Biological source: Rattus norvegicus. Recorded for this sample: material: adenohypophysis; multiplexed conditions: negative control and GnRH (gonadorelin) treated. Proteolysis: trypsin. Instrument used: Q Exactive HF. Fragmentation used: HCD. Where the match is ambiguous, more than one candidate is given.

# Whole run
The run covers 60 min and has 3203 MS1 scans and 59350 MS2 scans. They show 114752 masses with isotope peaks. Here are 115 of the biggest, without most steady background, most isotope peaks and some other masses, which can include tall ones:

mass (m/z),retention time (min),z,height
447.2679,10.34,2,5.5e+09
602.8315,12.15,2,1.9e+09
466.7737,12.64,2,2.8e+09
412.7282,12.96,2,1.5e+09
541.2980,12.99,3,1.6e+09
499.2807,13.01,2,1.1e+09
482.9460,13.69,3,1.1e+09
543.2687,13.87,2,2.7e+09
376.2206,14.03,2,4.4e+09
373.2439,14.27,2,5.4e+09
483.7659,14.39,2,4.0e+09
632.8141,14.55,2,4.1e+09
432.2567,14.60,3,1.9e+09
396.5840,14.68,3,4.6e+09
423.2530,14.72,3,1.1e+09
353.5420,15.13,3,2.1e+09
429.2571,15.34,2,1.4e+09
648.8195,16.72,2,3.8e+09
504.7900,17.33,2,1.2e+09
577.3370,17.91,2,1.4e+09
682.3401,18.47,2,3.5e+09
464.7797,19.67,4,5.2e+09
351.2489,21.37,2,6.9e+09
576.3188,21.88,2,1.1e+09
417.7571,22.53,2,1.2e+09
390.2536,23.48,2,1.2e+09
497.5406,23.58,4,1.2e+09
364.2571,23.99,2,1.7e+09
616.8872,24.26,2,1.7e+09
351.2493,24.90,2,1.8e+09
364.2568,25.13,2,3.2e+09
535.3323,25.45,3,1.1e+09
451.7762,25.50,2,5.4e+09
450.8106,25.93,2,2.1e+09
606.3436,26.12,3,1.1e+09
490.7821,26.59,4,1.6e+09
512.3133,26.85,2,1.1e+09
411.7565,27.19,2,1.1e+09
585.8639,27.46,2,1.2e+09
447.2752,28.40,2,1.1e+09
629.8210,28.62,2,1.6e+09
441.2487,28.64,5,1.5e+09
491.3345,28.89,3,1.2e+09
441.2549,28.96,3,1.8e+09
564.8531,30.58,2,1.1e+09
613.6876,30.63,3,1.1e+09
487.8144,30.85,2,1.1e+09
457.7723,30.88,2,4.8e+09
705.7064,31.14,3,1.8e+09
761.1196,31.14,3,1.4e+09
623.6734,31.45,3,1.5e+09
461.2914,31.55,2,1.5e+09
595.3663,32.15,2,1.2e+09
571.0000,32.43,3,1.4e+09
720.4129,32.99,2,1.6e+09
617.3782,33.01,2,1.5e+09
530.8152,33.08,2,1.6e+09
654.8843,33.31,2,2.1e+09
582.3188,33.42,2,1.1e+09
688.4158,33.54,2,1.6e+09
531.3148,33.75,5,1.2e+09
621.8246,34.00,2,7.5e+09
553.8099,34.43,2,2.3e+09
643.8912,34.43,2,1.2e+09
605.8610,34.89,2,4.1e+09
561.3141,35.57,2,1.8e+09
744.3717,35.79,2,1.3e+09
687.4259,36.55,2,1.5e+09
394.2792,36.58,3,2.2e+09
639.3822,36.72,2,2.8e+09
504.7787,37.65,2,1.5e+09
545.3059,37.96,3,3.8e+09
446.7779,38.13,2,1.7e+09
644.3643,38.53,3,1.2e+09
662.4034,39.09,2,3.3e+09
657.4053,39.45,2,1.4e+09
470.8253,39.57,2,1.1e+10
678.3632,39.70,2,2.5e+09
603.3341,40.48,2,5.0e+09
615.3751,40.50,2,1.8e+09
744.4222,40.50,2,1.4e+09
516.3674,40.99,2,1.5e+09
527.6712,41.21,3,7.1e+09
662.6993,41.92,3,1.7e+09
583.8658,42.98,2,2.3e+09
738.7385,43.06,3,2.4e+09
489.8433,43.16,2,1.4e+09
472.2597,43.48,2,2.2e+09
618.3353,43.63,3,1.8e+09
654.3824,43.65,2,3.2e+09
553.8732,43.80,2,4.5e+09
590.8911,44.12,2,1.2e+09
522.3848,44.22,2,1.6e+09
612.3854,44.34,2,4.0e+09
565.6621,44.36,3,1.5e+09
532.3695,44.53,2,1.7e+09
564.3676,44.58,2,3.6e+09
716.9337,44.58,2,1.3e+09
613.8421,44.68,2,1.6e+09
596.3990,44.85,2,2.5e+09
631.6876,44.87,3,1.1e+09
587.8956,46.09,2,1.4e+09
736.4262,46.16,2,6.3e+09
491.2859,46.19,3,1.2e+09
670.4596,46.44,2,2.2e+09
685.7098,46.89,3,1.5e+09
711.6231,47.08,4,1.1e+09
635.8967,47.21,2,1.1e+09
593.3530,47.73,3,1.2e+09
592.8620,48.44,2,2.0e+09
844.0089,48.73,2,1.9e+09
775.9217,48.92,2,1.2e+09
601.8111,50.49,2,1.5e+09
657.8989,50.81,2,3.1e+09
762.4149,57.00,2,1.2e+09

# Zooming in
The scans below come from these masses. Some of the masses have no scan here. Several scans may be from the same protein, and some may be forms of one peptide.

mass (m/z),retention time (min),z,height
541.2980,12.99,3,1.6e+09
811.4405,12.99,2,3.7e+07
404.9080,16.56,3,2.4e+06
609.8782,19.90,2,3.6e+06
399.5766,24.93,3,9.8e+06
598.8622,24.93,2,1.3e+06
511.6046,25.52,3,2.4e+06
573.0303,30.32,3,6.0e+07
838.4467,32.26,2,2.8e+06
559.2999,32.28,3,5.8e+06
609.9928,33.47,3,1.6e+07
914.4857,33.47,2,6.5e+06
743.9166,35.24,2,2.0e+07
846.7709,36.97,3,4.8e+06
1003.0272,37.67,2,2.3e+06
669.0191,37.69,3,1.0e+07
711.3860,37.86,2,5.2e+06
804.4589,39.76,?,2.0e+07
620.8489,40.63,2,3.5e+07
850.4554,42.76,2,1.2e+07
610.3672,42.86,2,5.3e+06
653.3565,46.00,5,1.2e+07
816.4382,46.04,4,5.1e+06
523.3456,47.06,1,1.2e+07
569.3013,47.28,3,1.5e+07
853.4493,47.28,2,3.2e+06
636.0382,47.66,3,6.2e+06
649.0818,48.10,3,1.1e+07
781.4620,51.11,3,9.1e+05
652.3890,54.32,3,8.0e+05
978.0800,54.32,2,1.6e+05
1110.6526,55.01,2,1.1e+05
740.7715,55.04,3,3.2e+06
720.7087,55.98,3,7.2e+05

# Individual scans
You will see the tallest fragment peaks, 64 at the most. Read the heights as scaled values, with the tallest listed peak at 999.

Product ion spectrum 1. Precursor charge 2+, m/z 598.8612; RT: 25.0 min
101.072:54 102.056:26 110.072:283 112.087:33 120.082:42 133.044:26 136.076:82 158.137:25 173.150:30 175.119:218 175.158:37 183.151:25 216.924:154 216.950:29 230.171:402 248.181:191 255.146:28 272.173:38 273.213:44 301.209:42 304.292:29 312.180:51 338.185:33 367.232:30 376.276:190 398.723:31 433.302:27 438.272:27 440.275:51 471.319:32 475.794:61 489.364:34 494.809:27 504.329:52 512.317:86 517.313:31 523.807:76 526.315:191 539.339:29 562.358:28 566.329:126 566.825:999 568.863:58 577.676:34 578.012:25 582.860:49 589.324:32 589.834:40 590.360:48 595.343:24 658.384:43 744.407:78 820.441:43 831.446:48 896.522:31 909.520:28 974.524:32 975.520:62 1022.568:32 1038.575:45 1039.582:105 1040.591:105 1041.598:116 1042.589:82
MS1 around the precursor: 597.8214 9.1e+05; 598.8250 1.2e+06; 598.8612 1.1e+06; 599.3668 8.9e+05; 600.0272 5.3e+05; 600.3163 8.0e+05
Peak identities: imm. Q (101.072) | imm. H (110.072) | imm. R-NH3 (112.087) | y1 (175.119) | whole tag (230.171) | a1 (273.213) | b1 (301.209) | b5++ (398.723) | b2 (438.272) | b3 (566.329) | precursor-NH3++ (590.360) | y7 (896.522) | b6 (909.520)
Ranked matches:
#1 [+229.1629]-AHQMVLLR (prob. 98%)

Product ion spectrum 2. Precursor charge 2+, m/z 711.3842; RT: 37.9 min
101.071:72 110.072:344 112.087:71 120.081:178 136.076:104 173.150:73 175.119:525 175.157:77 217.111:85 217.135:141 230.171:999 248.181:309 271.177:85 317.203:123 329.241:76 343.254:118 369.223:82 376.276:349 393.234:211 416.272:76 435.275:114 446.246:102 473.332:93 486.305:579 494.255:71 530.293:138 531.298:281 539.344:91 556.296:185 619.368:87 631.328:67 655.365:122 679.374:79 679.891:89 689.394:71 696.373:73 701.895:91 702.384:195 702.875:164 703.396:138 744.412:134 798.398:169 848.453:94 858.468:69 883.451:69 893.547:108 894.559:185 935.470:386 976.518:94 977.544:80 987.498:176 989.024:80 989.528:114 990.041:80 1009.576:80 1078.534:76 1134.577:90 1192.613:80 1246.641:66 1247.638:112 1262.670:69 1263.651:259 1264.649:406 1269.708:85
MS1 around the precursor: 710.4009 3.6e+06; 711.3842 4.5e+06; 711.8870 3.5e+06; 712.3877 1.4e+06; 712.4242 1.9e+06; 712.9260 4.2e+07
Peak identities: imm. Q (101.071) | imm. R-NH3 (112.087) | imm. F (120.081) | y1 (175.119) | whole tag (230.171) | y2-NH3 (271.177) | b1 (317.203) | y3 (435.275) | b2 (446.246) | b3-H2O (556.296) | b4 (631.328) | precursor-H2O++ (702.384) | precursor-NH3++ (702.875) | b5 (744.412) | y7 (848.453) | b6 (858.468) | y8 (976.518) | b7 (987.498) | b8 (1134.577) | b9 (1247.638)
Ranked matches:
#1 [+229.1629]-SEQGINEFLR (prob. 99%)

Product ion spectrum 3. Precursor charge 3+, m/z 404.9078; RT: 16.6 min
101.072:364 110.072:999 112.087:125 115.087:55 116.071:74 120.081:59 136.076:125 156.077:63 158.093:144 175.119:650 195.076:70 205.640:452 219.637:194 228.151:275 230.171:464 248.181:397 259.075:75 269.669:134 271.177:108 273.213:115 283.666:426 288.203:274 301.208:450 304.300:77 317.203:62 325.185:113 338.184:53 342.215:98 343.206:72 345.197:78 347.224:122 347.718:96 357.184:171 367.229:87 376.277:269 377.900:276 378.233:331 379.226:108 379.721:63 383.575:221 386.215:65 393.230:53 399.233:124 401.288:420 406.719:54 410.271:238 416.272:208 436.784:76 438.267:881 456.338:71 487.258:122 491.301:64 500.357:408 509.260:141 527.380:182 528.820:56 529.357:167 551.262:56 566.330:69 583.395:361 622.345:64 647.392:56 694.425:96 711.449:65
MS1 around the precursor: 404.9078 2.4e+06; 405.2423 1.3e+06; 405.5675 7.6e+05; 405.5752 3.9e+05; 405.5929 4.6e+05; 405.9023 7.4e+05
Relative to scan 1, the neutral mass is about 15.99 Da heavier. Shared peaks include scan 1's b1, b2, b3 and y1. Moved by the same mass, divided by the ion's charge: that scan's b5++ to 406.719.
Peak identities: imm. Q (101.072) | imm. H (110.072) | imm. R-NH3 (112.087) | y1-NH3 (158.093) | y1 (175.119) | b2++ (219.637) | whole tag (230.171) | y2-NH3 (271.177) | a1 (273.213) | b3++ (283.666) | y2 (288.203) | b1 (301.208) | b4++ (357.184) | precursor-CH4SO+++ (383.575) | precursor-NH3+++ (399.233) | y3 (401.288) | b5++ (406.719) | a2 (410.271) | b2 (438.267) | y4 (500.357) | b3 (566.330) | y5-CH4SO (583.395) | y5 (647.392) | y6-CH4SO (711.449)
Ranked matches:
#1 [+229.1629]-AHQM[+15.9949]VLLR (prob. 99%)

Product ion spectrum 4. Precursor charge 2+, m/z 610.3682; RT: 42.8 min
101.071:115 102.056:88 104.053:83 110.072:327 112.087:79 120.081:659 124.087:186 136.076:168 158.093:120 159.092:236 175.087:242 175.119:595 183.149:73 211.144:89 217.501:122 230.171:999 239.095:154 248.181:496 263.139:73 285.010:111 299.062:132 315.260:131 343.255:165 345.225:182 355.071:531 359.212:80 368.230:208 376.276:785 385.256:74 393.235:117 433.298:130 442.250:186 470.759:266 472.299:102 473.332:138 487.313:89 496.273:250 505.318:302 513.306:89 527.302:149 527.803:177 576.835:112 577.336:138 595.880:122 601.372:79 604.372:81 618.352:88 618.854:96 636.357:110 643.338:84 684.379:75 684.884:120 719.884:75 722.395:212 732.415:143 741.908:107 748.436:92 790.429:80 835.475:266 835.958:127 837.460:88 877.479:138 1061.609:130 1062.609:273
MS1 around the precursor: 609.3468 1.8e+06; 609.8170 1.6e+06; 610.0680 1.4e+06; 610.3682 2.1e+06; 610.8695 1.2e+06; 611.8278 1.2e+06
Peak identities: imm. E (102.056) | imm. R-NH3 (112.087) | imm. Y (136.076) | y1-NH3 (158.093) | y1 (175.119) | whole tag (230.171) | a1 (315.260) | b1 (343.255) | y3-NH3 (368.230) | y3 (385.256) | b2 (472.299) | b4 (722.395) | y6 (748.436) | b5 (835.475) | y7 (877.479)
Ranked matches:
#1 [+229.1629]-IEYSIPLR (prob. 98%)

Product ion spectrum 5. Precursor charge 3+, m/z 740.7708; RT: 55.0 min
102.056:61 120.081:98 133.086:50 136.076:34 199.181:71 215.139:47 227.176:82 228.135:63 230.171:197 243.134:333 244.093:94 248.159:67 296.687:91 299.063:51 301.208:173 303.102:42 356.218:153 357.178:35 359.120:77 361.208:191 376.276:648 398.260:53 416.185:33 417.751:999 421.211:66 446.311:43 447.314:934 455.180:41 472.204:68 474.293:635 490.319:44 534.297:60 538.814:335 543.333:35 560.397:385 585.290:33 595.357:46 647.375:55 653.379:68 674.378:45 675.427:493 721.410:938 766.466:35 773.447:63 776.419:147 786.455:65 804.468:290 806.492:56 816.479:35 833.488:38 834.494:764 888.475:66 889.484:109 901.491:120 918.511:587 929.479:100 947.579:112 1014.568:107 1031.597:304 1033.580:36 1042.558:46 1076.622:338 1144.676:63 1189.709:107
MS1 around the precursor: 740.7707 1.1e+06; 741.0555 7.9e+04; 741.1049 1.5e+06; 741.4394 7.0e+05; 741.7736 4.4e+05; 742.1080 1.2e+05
Peak identities: imm. E (102.056) | internal LL-CO (199.181) | internal EL-CO (215.139) | internal LL (227.176) | internal IN (228.135) | whole tag (230.171) | internal EL (243.134) | internal NE (244.093) | b1 (301.208) | internal ELL (356.218) | internal INE (357.178) | internal NED (359.120) | y1 (376.276) | b2 (398.260) | internal PPPE (421.211) | y2 (447.314) | internal INED (472.204) | internal PPPEL (534.297) | y3 (560.397) | internal PPPELL (647.375) | y4 (675.427) | b5 (721.410) | y5-H2O (786.455) | y5 (804.468) | b6-H2O (816.479) | b6 (834.494) | y6-NH3 (901.491) | y6 (918.511) | b7 (947.579) | y7-NH3 (1014.568) | y7 (1031.597) | b8 (1076.622) | y8 (1144.676) | b9 (1189.709)
Ranked matches:
#1 [+229.1629]-APPPELLEIINEDIAK[+229.1629] (prob. 99%)

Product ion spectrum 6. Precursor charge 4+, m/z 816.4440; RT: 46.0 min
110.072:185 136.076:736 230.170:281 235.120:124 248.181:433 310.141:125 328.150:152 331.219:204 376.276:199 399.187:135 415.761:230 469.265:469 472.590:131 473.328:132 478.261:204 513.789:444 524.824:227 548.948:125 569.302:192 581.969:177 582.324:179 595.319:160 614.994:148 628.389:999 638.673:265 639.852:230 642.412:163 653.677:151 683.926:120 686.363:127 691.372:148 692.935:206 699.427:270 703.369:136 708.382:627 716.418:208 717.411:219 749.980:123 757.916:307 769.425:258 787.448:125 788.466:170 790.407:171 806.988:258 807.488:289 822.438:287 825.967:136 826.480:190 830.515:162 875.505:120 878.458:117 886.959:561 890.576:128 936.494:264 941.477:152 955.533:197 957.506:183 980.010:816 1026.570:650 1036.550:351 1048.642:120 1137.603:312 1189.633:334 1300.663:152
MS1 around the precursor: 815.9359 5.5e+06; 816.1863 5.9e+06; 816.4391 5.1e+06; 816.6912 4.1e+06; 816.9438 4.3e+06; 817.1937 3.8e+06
Peak identities: imm. H (110.072) | whole tag (230.170) | b9+++ (548.948) | y11++ (569.302) | b10+++ (581.969) | b11+++ (614.994) | b12+++ (638.673) | b7++ (686.363) | y8 (790.407) | b12++ (957.506) | y11 (1137.603)
Ranked matches:
#1 [+229.1629]-K[+229.1629]TC[+57.0215]EEHQLC[+57.0215]VVAVLPHILDTGATGR (prob. 90%)

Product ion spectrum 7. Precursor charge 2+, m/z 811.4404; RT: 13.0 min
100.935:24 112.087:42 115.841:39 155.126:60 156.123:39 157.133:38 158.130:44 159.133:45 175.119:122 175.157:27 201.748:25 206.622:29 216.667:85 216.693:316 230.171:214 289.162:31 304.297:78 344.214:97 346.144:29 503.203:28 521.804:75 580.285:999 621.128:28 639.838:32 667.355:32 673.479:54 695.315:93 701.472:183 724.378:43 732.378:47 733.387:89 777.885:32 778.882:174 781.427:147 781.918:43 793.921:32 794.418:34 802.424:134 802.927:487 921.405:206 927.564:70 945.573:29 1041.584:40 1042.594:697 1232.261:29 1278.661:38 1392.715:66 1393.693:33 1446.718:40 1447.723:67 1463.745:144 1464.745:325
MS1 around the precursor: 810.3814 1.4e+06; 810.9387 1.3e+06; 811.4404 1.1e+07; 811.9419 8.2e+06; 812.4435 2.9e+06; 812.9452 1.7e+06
Peak identities: imm. R-NH3 (112.087) | y1 (175.119) | whole tag (230.171) | y3 (289.162) | b1 (344.214) | b5++ (521.804) | y5 (580.285) | y9++ (639.838) | b7++ (667.355) | a2 (673.479) | y6 (695.315) | b2 (701.472) | b9++ (724.378) | precursor-H2O++ (802.424) | precursor-NH3++ (802.927) | y8 (921.405) | b4 (927.564) | b5 (1042.594) | y9 (1278.661)
Ranked matches:
#1 [+229.1629]-NK[+229.1629]PEDYQGGR (prob. 98%)

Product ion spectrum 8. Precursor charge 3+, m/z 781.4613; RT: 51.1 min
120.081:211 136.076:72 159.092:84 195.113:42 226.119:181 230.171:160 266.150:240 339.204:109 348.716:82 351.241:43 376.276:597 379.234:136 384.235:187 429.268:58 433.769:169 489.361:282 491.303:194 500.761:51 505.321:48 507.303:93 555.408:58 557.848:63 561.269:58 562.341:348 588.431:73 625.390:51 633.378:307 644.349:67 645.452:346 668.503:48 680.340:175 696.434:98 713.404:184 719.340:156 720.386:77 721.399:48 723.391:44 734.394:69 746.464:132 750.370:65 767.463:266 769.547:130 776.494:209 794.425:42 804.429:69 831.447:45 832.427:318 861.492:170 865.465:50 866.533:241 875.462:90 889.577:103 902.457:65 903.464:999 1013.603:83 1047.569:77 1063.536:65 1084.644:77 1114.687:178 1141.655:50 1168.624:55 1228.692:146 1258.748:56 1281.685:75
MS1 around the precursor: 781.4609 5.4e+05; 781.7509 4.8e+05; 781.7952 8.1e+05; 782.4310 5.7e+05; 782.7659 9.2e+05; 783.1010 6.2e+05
Peak identities: imm. F (120.081) | whole tag (230.171) | internal PQL (339.204) | y1 (376.276) | b2 (429.268) | y2 (489.361) | y8++ (557.848) | y3 (588.431) | b4 (625.390) | y4 (645.452) | b5 (696.434) | b6 (767.463) | y5 (776.494) | b7 (866.533) | y6 (889.577) | b8 (1013.603) | b9 (1084.644) | y8 (1114.687) | b10 (1141.655) | b11 (1228.692) | y10 (1258.748)
Ranked matches:
#1 [+229.1629]-QAPVAAVFAGSPQLMGVIK[+229.1629] (prob. 99%)

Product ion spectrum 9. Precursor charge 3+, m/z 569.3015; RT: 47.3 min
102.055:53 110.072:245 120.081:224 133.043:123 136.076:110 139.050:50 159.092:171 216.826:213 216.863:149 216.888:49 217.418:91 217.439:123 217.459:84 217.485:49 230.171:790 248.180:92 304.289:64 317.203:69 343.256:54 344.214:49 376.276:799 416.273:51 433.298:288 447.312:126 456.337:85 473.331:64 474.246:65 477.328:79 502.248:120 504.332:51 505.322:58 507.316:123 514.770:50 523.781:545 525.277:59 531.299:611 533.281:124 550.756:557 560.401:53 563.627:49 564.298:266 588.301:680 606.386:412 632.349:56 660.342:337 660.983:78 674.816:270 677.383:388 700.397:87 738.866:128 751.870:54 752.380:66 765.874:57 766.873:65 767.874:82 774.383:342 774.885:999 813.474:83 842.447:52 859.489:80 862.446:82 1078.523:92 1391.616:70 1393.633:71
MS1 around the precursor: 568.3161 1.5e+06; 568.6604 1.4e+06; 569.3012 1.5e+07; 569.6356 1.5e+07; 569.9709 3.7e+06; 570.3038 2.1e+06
Peak identities: imm. E (102.055) | imm. F (120.081) | whole tag (230.171) | b1 (317.203) | y1 (376.276) | b2 (416.273) | y6++ (474.246) | y2 (507.316) | y7-H2O++ (514.770) | y7++ (523.781) | b3 (531.299) | precursor-NH3+++ (563.627) | y8++ (588.301) | y3 (606.386) | a4 (632.349) | b4 (660.342)
Ranked matches:
#1 [+229.1629]-SVDEVFGDVMK[+229.1629] and a sodium ion in place of a proton (+21.982 Da), position not fixed by the fragments (prob. 90%)

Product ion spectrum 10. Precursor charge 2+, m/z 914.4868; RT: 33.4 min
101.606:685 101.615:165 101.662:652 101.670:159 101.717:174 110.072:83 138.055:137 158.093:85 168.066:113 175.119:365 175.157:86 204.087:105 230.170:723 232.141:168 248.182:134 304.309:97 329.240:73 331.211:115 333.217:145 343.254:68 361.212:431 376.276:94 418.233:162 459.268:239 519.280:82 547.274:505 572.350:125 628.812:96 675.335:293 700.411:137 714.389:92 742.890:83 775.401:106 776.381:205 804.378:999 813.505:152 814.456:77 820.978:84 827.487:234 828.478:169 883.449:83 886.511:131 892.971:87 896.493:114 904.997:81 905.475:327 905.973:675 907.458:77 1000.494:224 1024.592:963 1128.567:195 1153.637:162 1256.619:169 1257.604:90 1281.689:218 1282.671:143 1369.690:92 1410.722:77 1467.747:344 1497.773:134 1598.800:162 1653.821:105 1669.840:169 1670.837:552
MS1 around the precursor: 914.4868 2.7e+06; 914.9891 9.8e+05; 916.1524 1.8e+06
Peak identities: y1-NH3 (158.093) | y1 (175.119) | whole tag (230.170) | y2 (232.141) | y3 (331.211) | a1 (333.217) | b1 (361.212) | b2 (418.233) | y5 (459.268) | a3 (519.280) | b3 (547.274) | y6 (572.350) | b4 (675.335) | y7 (700.411) | a5 (776.381) | b5 (804.378) | y8 (828.478) | precursor-H2O++ (905.475) | precursor-NH3++ (905.973) | b7 (1000.494) | y10 (1024.592) | b8 (1128.567) | y11 (1153.637) | b9 (1256.619) | y12 (1281.689) | b10 (1369.690) | y13 (1410.722) | y14 (1467.747) | b12 (1497.773) | b14 (1653.821)
Ranked matches:
#1 [+229.1629]-MGEQEPVQQLGAVGR (prob. 99%)

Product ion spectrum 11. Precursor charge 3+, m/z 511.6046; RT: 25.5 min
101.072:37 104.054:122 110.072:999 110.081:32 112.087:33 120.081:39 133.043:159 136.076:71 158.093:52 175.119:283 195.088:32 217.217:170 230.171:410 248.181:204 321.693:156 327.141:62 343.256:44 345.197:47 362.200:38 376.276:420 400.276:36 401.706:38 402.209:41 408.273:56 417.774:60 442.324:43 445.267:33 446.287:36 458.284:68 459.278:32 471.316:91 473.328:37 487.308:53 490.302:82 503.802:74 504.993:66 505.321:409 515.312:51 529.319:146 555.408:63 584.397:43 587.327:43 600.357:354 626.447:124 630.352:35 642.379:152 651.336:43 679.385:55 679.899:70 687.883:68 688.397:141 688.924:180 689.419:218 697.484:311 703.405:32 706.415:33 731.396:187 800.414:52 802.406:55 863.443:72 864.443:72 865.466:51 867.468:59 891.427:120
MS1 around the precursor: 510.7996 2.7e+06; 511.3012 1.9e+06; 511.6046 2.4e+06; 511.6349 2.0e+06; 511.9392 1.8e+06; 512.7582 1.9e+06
Peak identities: imm. M (104.054) | imm. H (110.072) | imm. C(cam) (133.043) | whole tag (230.171) | y3++ (321.693) | b1 (345.197) | y1 (376.276) | y4++ (401.706) | b2 (458.284) | y2-H2O (487.308) | y2 (505.321) | b3 (529.319) | b4 (600.357) | y3 (642.379) | a5 (703.405) | b5 (731.396) | y4 (802.406) | b6 (891.427)
Ranked matches:
#1 [+229.1629]-DLAAMC[+57.0215]HEK[+229.1629] (prob. 99%)

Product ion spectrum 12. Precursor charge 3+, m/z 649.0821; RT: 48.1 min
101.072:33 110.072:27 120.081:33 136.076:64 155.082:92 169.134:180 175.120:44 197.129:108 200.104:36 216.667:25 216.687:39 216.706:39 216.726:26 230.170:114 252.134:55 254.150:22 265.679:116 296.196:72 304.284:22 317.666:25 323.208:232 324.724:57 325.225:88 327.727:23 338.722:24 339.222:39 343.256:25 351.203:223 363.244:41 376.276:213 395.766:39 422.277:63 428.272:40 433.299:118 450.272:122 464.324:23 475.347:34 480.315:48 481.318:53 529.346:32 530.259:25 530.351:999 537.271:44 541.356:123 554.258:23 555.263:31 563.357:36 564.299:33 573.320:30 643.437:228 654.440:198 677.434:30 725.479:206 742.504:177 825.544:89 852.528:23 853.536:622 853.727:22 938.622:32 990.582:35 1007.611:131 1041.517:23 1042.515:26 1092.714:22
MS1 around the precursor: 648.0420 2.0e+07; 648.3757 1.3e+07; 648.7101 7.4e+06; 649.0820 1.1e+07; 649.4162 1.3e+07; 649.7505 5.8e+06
Peak identities: imm. Q (101.072) | internal PG (155.082) | internal PV-CO (169.134) | internal PV (197.129) | internal AQ (200.104) | whole tag (230.170) | internal PGP (252.134) | internal GPV (254.150) | y3++ (265.679) | internal PVV (296.196) | internal PGPV (351.203) | y5-NH3++ (363.244) | y1 (376.276) | b2 (428.272) | y2 (433.299) | internal PGPVV (450.272) | y3 (530.351) | b3 (541.356) | internal PGPVVL (563.357) | y4 (643.437) | b4 (654.440) | b5 (725.479) | y5 (742.504) | a6 (825.544) | b6 (853.536) | y7 (938.622) | b8-NH3 (990.582) | b8 (1007.611)
Ranked matches:
#1 [+229.1629]-PTLLAQPGPVVLPGK[+229.1629] (prob. 99%)

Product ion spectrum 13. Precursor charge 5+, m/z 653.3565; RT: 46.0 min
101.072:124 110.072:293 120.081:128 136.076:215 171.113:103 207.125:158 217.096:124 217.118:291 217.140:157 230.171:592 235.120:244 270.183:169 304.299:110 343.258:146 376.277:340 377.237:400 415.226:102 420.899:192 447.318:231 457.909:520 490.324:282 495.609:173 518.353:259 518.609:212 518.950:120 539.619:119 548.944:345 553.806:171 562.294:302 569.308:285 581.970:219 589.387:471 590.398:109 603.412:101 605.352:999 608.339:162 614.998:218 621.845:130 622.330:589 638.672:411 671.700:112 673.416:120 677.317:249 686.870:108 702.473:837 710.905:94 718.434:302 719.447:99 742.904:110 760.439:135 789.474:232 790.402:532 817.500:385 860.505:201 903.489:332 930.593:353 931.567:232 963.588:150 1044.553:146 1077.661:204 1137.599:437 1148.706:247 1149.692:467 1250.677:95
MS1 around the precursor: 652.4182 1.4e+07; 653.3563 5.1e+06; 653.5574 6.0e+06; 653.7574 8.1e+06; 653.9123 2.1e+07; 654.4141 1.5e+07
Same neutral mass as scan 6, in a different charge state and at about the same time. Recurring here: that scan's b9+++, b10+++, b11+++, b12+++, y8, y11 and y11++.
Peak identities: imm. Q (101.072) | imm. H (110.072) | whole tag (230.171) | internal VVA (270.183) | b6+++ (415.226) | b7+++ (457.909) | b8+++ (495.609) | b9+++ (548.944) | b5++ (553.806) | y6 (562.294) | y11++ (569.308) | b10+++ (581.970) | b11+++ (614.998) | b6++ (622.330) | b12+++ (638.672) | b13+++ (671.700) | y7 (677.317) | y14++ (710.905) | b8++ (742.904) | y15++ (760.439) | y8 (790.402) | y9 (903.489) | y11 (1137.599) | y12 (1250.677)
Ranked matches:
#1 [+229.1629]-K[+229.1629]TC[+57.0215]EEHQLC[+57.0215]VVAVLPHILDTGATGR (prob. 99%)

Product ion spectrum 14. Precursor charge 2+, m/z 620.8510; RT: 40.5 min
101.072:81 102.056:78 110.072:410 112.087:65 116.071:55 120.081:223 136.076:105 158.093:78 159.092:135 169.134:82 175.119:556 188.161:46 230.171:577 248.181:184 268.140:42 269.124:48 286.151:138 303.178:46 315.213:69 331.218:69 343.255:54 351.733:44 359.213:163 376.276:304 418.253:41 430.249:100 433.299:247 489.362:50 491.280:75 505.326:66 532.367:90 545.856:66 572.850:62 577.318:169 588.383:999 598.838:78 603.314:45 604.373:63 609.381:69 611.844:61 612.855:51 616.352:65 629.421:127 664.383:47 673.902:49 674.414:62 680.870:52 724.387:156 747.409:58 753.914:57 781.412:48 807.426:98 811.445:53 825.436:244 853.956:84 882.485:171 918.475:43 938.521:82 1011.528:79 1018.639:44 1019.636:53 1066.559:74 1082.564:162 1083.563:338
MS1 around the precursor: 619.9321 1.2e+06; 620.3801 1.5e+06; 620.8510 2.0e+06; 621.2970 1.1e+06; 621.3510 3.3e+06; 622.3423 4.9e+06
Peak identities: imm. Q (101.072) | imm. E (102.056) | imm. R-NH3 (112.087) | imm. F (120.081) | y1-NH3 (158.093) | y1 (175.119) | whole tag (230.171) | y2-NH3 (286.151) | y2 (303.178) | a1 (331.218) | b1 (359.213) | b2 (430.249) | b3 (577.318) | precursor-H2O++ (611.844) | y5 (664.383) | b4 (724.387) | b5-H2O (807.426) | y6 (811.445) | b5 (825.436) | y7 (882.485) | b6 (938.521)
Ranked matches:
#1 [+229.1629]-EAFFTIQR (prob. 99%)

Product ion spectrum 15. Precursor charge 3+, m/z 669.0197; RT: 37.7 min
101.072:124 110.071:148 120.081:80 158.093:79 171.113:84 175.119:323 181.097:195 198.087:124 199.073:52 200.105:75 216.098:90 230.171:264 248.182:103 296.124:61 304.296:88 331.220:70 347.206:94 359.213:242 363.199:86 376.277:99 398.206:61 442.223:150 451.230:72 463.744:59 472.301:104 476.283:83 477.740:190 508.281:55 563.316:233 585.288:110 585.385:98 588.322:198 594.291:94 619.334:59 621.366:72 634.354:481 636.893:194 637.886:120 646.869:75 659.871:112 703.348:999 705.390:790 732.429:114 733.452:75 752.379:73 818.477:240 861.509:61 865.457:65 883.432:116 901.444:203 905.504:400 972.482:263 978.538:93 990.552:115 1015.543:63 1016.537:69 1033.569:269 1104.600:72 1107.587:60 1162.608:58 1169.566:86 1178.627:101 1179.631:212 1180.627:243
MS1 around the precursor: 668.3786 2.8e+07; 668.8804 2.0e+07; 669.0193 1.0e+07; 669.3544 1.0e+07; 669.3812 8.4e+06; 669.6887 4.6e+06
Peak identities: imm. Q (101.072) | y1-NH3 (158.093) | y1 (175.119) | internal QS-H2O (198.087) | internal AQ (200.105) | internal QS (216.098) | whole tag (230.171) | a1 (331.220) | b1 (359.213) | y3 (363.199) | internal PTAQ (398.206) | y4 (476.283) | y10-H2O++ (508.281) | y5 (563.316) | b3 (588.322) | y6 (634.354) | b4 (703.348) | y7 (705.390) | y8 (818.477) | b6-H2O (883.432) | b6 (901.444) | y9 (905.504) | b7 (972.482) | y10-H2O (1015.543) | y10-NH3 (1016.537) | y10 (1033.569) | y11 (1104.600) | b9-H2O (1169.566)
Ranked matches:
#1 [+229.1629]-ETQDPTAQSLAASLSTR (prob. 99%)

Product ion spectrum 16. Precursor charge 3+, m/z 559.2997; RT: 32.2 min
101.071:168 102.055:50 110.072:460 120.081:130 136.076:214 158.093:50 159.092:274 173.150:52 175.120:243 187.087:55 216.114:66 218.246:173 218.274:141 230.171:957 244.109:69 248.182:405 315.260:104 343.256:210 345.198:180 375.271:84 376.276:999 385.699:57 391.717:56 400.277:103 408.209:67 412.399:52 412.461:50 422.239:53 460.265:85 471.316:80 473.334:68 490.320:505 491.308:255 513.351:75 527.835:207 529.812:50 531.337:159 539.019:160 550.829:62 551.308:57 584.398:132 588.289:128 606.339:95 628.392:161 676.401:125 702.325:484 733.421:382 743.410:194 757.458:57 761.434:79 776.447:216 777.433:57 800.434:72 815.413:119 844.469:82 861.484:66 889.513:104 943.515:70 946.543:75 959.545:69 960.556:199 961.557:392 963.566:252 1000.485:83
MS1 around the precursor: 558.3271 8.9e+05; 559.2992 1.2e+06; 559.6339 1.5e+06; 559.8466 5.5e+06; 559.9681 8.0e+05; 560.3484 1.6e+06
Peak identities: imm. Q (101.071) | imm. W (159.092) | whole tag (230.171) | b1 (345.198) | y1 (376.276) | y2 (490.320) | b3 (588.289) | y3 (676.401) | b4 (702.325) | y4 (733.421) | b5 (815.413) | y5 (861.484) | b7 (1000.485)
Ranked matches:
#1 [+229.1629]-N[+0.9840]QDNLQGWNK[+229.1629] (prob. 98%)

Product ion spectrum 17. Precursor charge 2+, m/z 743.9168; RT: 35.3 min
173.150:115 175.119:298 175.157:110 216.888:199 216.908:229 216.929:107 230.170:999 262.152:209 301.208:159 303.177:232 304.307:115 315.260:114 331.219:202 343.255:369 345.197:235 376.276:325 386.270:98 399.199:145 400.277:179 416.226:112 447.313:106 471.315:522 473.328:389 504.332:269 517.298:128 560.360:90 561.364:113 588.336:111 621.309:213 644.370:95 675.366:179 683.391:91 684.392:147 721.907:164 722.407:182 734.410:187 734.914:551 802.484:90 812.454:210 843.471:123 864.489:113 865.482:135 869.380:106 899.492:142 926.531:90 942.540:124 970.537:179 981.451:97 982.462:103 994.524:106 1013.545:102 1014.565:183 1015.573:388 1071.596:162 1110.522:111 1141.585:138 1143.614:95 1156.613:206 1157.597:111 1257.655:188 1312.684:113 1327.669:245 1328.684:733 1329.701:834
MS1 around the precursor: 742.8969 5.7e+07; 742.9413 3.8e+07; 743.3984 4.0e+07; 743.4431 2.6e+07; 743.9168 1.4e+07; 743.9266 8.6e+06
Peak identities: y1 (175.119) | whole tag (230.170) | y2 (262.152) | b1 (331.219) | y4-NH3 (399.199) | y4 (416.226) | b2 (517.298) | b3 (588.336) | b4 (675.366) | precursor-H2O++ (734.914) | y8 (812.454) | y9 (899.492) | b8 (1071.596) | y11 (1156.613)
Ranked matches:
#1 [+229.1629]-TWASPVVTPGSR (prob. 99%)
Probable second peptide in the scan: [+229.1629]-LQPDELSPK[+229.1629] [z=2] - y1 (376.276) | b2 (471.315) | y2 (473.328) | y3 (560.360) | b4 (683.391) | y5 (802.484) | y7 (1014.565)

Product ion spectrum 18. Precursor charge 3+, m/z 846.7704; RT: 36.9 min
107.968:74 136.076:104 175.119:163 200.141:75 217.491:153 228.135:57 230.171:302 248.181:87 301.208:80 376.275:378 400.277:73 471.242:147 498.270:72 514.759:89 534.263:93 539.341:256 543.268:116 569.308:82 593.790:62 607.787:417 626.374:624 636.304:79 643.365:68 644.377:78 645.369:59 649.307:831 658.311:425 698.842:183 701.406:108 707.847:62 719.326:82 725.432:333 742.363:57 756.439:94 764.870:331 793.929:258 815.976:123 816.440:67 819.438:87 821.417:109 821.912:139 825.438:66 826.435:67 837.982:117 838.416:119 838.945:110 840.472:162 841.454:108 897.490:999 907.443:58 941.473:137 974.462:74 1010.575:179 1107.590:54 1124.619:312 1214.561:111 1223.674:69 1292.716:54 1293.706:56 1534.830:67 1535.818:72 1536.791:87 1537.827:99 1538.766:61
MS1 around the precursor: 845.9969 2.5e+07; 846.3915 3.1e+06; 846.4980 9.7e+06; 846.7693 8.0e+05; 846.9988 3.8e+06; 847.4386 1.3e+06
Peak identities: imm. Y (136.076) | internal NI-CO (200.141) | internal NI (228.135) | whole tag (230.171) | y1 (376.275) | b7++ (471.242) | b2 (498.270) | b8++ (514.759) | b9-H2O++ (534.263) | y2 (539.341) | b9++ (543.268) | b3 (569.308) | b10++ (607.787) | y3 (626.374) | b11-H2O++ (649.307) | b11++ (658.311) | b12-H2O++ (698.842) | b12++ (707.847) | y4 (725.432) | b13++ (764.870) | b14++ (821.417) | b14++ isotope (821.912) | b6 (826.435) | y5 (840.472) | y6 (897.490) | b16++ (907.443) | b7 (941.473) | y7 (1010.575) | y8-NH3 (1107.590) | y8 (1124.619) | b10 (1214.561) | y9 (1223.674)
Ranked matches:
#1 [+229.1629]-MHAGVTDSGETVNIGDVSYK[+229.1629] (prob. 99%)

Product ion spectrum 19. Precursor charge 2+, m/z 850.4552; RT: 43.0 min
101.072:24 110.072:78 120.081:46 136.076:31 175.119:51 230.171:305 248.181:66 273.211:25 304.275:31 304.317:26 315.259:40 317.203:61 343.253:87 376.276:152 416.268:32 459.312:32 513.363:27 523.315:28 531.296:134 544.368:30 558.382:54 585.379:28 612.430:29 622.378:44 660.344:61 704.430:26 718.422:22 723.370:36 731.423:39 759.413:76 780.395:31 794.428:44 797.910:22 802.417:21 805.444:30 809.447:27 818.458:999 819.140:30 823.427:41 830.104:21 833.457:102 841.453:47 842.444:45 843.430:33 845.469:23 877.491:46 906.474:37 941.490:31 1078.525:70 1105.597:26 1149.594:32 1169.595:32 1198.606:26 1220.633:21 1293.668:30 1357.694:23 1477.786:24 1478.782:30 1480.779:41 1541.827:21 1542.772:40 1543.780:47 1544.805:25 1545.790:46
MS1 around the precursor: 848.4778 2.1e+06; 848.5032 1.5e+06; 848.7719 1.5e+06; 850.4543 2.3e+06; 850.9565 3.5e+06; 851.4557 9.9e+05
Relative to scan 9, the neutral mass is about 5.99 Da lighter. Shared peaks include that scan's b1, b2, b3, b4 and y1.
Peak identities: imm. F (120.081) | whole tag (230.171) | b1 (317.203) | y1 (376.276) | b2 (416.268) | y2-CH4SO (459.312) | y2 (523.315) | b3 (531.296) | y3-CH4SO (558.382) | y3 (622.378) | b4 (660.344) | b5 (759.413) | y5 (794.428) | precursor-CH4SO++ (818.458) | precursor-H2O++ (841.453) | b6 (906.474) | y6 (941.490) | b8 (1078.525) | y8 (1169.595) | y9-CH4SO (1220.633)
Ranked matches:
#1 [+229.1629]-SVDEVFGDVM[+15.9949]K[+229.1629] (prob. 99%)

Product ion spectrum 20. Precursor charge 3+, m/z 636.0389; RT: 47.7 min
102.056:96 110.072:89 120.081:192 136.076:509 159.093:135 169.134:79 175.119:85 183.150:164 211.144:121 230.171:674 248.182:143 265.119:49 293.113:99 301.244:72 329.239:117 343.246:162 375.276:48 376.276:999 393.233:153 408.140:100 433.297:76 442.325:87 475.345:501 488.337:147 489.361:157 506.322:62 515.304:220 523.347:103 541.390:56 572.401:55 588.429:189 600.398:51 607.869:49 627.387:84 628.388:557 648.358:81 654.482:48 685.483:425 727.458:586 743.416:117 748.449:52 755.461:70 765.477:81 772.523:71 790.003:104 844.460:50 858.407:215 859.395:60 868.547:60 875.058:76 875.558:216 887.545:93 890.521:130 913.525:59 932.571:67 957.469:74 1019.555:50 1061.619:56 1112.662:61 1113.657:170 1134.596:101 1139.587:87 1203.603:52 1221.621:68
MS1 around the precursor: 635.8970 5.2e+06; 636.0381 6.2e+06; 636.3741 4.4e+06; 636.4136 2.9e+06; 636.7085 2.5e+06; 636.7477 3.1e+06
Peak identities: imm. E (102.056) | imm. Y (136.076) | internal PL-CO (183.150) | internal PL (211.144) | whole tag (230.171) | internal YE-CO (265.119) | internal YE (293.113) | y4++ (343.246) | y1 (376.276) | internal YED (408.140) | y2 (475.345) | b3 (515.304) | y3 (588.429) | b4 (628.388) | y4 (685.483) | b5 (727.458) | y6 (887.545) | b6 (890.521) | b7 (1019.555) | b8 (1134.596) | b9-H2O (1203.603) | b9 (1221.621)
Ranked matches:
#1 [+229.1629]-DGLIVYEDSPLVK[+229.1629] (prob. 99%)

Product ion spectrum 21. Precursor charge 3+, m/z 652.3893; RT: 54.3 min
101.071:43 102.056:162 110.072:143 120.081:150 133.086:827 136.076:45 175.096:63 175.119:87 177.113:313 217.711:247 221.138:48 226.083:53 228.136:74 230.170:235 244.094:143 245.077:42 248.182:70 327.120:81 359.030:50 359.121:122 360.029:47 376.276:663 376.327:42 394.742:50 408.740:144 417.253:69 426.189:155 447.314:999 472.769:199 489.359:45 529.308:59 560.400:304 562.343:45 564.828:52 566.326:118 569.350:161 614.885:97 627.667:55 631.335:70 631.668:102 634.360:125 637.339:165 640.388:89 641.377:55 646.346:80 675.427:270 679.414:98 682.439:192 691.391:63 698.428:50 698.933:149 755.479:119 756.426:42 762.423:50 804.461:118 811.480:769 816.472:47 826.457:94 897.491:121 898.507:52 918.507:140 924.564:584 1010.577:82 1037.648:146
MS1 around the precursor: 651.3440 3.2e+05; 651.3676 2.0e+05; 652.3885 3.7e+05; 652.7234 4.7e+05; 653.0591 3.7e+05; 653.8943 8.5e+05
Against scan 5, this peptide measures about 265.14 Da lighter. Recurring here: scan 5's y1, y2, y3, y4, y5 and y6. Shifted by that mass: that scan's b6 to 569.350 (b3 here), b7 to 682.439 (b4 here), b8 to 811.480 (b5 here), b9 to 924.564 (b6 here).
Peak identities: imm. E (102.056) | internal NE-H2O (226.083) | internal IN (228.136) | whole tag (230.170) | internal NE (244.094) | internal ED (245.077) | internal NED (359.121) | y1 (376.276) | y2 (447.314) | y3 (560.400) | b3 (569.350) | y4 (675.427) | b4 (682.439) | y5 (804.461) | b5 (811.480) | y6 (918.507) | b6 (924.564) | b7 (1037.648)
Ranked matches:
#1 [+229.1629]-PELLEIINEDIAK[+229.1629] (prob. 99%)

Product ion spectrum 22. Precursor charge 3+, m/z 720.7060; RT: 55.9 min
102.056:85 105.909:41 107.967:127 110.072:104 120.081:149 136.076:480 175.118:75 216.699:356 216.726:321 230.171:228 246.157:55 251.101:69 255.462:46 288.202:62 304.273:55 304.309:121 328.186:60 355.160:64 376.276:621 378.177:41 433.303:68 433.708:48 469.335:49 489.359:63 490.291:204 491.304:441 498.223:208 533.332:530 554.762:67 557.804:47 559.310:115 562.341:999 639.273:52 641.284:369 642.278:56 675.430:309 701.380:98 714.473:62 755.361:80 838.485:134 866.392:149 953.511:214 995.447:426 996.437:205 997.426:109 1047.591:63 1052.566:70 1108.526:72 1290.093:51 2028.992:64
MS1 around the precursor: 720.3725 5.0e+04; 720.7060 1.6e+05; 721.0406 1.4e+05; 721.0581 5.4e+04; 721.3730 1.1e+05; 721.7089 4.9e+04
Peak identities: imm. E (102.056) | imm. Y (136.076) | whole tag (230.171) | y2++ (246.157) | internal IVD (328.186) | internal PQE (355.160) | y1 (376.276) | b2 (490.291) | y2 (491.304) | y3 (562.341) | b3 (641.284) | y4 (675.430) | y5 (838.485) | b5 (866.392) | y6 (953.511) | b6 (995.447) | y7 (1052.566) | b7 (1108.526)
Ranked matches:
#1 [+229.1629]-LM[+15.9949]C[+47.9847]PQEIVDYIADK[+229.1629] (prob. 90%)

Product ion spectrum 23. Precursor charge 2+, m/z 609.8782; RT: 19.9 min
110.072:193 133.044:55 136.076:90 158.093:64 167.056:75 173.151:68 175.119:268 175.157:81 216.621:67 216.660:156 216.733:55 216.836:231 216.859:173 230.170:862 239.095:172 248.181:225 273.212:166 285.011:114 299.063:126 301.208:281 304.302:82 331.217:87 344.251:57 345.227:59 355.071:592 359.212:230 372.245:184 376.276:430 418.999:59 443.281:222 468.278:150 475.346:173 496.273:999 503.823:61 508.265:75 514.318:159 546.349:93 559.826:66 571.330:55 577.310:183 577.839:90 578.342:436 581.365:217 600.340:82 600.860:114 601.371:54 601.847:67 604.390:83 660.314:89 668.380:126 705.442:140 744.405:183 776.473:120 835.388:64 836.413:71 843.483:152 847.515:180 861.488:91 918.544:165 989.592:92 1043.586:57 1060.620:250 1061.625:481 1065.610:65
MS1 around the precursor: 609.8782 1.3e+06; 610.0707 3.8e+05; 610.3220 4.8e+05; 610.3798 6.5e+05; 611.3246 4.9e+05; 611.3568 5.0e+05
Peak identities: whole tag (230.170) | a1 (273.212) | b1 (301.208) | a2 (344.251) | b2 (372.245) | y1 (376.276) | b3 (443.281) | y2 (475.346) | b4 (514.318) | precursor-NH3++ (601.371) | y3 (604.390) | y4 (705.442) | b6 (744.405) | y5 (776.473) | b7 (843.483) | y6 (847.515) | y7 (918.544)
Ranked matches:
#1 [+229.1629]-AAAATEVK[+229.1629] (prob. 99%)

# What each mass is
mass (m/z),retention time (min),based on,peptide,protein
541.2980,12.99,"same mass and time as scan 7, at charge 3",[+229.1629]-NK[+229.1629]PEDYQGGR,Pdia6
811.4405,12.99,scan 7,[+229.1629]-NK[+229.1629]PEDYQGGR,Pdia6
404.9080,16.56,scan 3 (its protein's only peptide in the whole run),[+229.1629]-AHQM[+15.9949]VLLR,Nup107 (rests on one peptide)
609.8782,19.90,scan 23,[+229.1629]-AAAATEVK[+229.1629],Pdia6
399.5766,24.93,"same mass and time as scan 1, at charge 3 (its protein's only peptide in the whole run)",[+229.1629]-AHQMVLLR,Nup107 (rests on one peptide)
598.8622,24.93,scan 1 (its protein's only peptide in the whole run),[+229.1629]-AHQMVLLR,Nup107 (rests on one peptide)
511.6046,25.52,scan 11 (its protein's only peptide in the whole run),[+229.1629]-DLAAMC[+57.0215]HEK[+229.1629],Haus8 (rests on one peptide)
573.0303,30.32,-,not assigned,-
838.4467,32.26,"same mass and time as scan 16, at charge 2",[+229.1629]-N[+0.9840]QDNLQGWNK[+229.1629],Cmpk1
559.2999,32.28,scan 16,[+229.1629]-N[+0.9840]QDNLQGWNK[+229.1629],Cmpk1
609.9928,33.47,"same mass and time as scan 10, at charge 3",[+229.1629]-MGEQEPVQQLGAVGR,Igsf1
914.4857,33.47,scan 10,[+229.1629]-MGEQEPVQQLGAVGR,Igsf1
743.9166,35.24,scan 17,[+229.1629]-TWASPVVTPGSR,Igsf1
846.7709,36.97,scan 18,[+229.1629]-MHAGVTDSGETVNIGDVSYK[+229.1629],Vwa8
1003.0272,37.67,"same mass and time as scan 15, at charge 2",[+229.1629]-ETQDPTAQSLAASLSTR,Vwa8
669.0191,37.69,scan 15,[+229.1629]-ETQDPTAQSLAASLSTR,Vwa8
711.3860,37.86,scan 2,[+229.1629]-SEQGINEFLR,Pdia6
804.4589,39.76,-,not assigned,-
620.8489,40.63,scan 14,[+229.1629]-EAFFTIQR,Igsf1
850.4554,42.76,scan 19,[+229.1629]-SVDEVFGDVM[+15.9949]K[+229.1629],Cmpk1
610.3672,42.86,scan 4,[+229.1629]-IEYSIPLR,Dpy19l4
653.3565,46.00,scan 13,[+229.1629]-K[+229.1629]TC[+57.0215]EEHQLC[+57.0215]VVAVLPHILDTGATGR,Pdia6
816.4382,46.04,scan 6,[+229.1629]-K[+229.1629]TC[+57.0215]EEHQLC[+57.0215]VVAVLPHILDTGATGR,Pdia6
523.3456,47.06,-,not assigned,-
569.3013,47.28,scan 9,[+229.1629]-SVDEVFGDVMK[+229.1629] with a sodium ion in place of a proton (+21.982 Da) (unlocalised),Cmpk1
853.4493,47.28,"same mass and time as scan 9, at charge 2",[+229.1629]-SVDEVFGDVMK[+229.1629] with a sodium ion in place of a proton (+21.982 Da) (unlocalised),Cmpk1
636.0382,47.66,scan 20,[+229.1629]-DGLIVYEDSPLVK[+229.1629],Vwa8
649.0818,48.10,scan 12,[+229.1629]-PTLLAQPGPVVLPGK[+229.1629],Igsf1
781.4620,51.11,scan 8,[+229.1629]-QAPVAAVFAGSPQLMGVIK[+229.1629],Dpy19l4
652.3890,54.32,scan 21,[+229.1629]-PELLEIINEDIAK[+229.1629],Pdia6
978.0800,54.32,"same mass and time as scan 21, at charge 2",[+229.1629]-PELLEIINEDIAK[+229.1629],Pdia6
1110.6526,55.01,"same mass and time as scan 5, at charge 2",[+229.1629]-APPPELLEIINEDIAK[+229.1629],Pdia6
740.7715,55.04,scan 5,[+229.1629]-APPPELLEIINEDIAK[+229.1629],Pdia6
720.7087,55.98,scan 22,[+229.1629]-LM[+15.9949]C[+47.9847]PQEIVDYIADK[+229.1629],Ndufab1

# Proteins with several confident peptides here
- Scans 2, 5, 6, 7, 13, 21 and 23: 6 peptides of Protein disulfide-isomerase A6 (Pdia6, Q63081). These scans cover residues 109-118, 201-208, 273-313 and 377-386 of its 440 residues.
- Scans 4 and 8: 2 peptides of Uncharacterized protein RGD1305828_predicted (Dpy19l4, A6JFT1). These scans cover residues 209-216 and 573-591 of its 722 residues.
- Scans 9, 16 and 19: 2 peptides of UMP-CMP kinase (Cmpk1, Q4KM73). These scans cover residues 97-106 and 180-190 of its 196 residues.
- Scans 10, 12, 14 and 17: 4 peptides of Immunoglobulin superfamily member 1 (Igsf1, Q925N6). These scans cover residues 701-723, 767-778 and 859-873 of its 1320 residues.
- Scans 15, 18 and 20: 3 peptides of von Willebrand factor A domain-containing protein 8 (Vwa8, A0A0G2K3W1). These scans cover residues 46-65, 643-659 and 823-835 of its 1905 residues.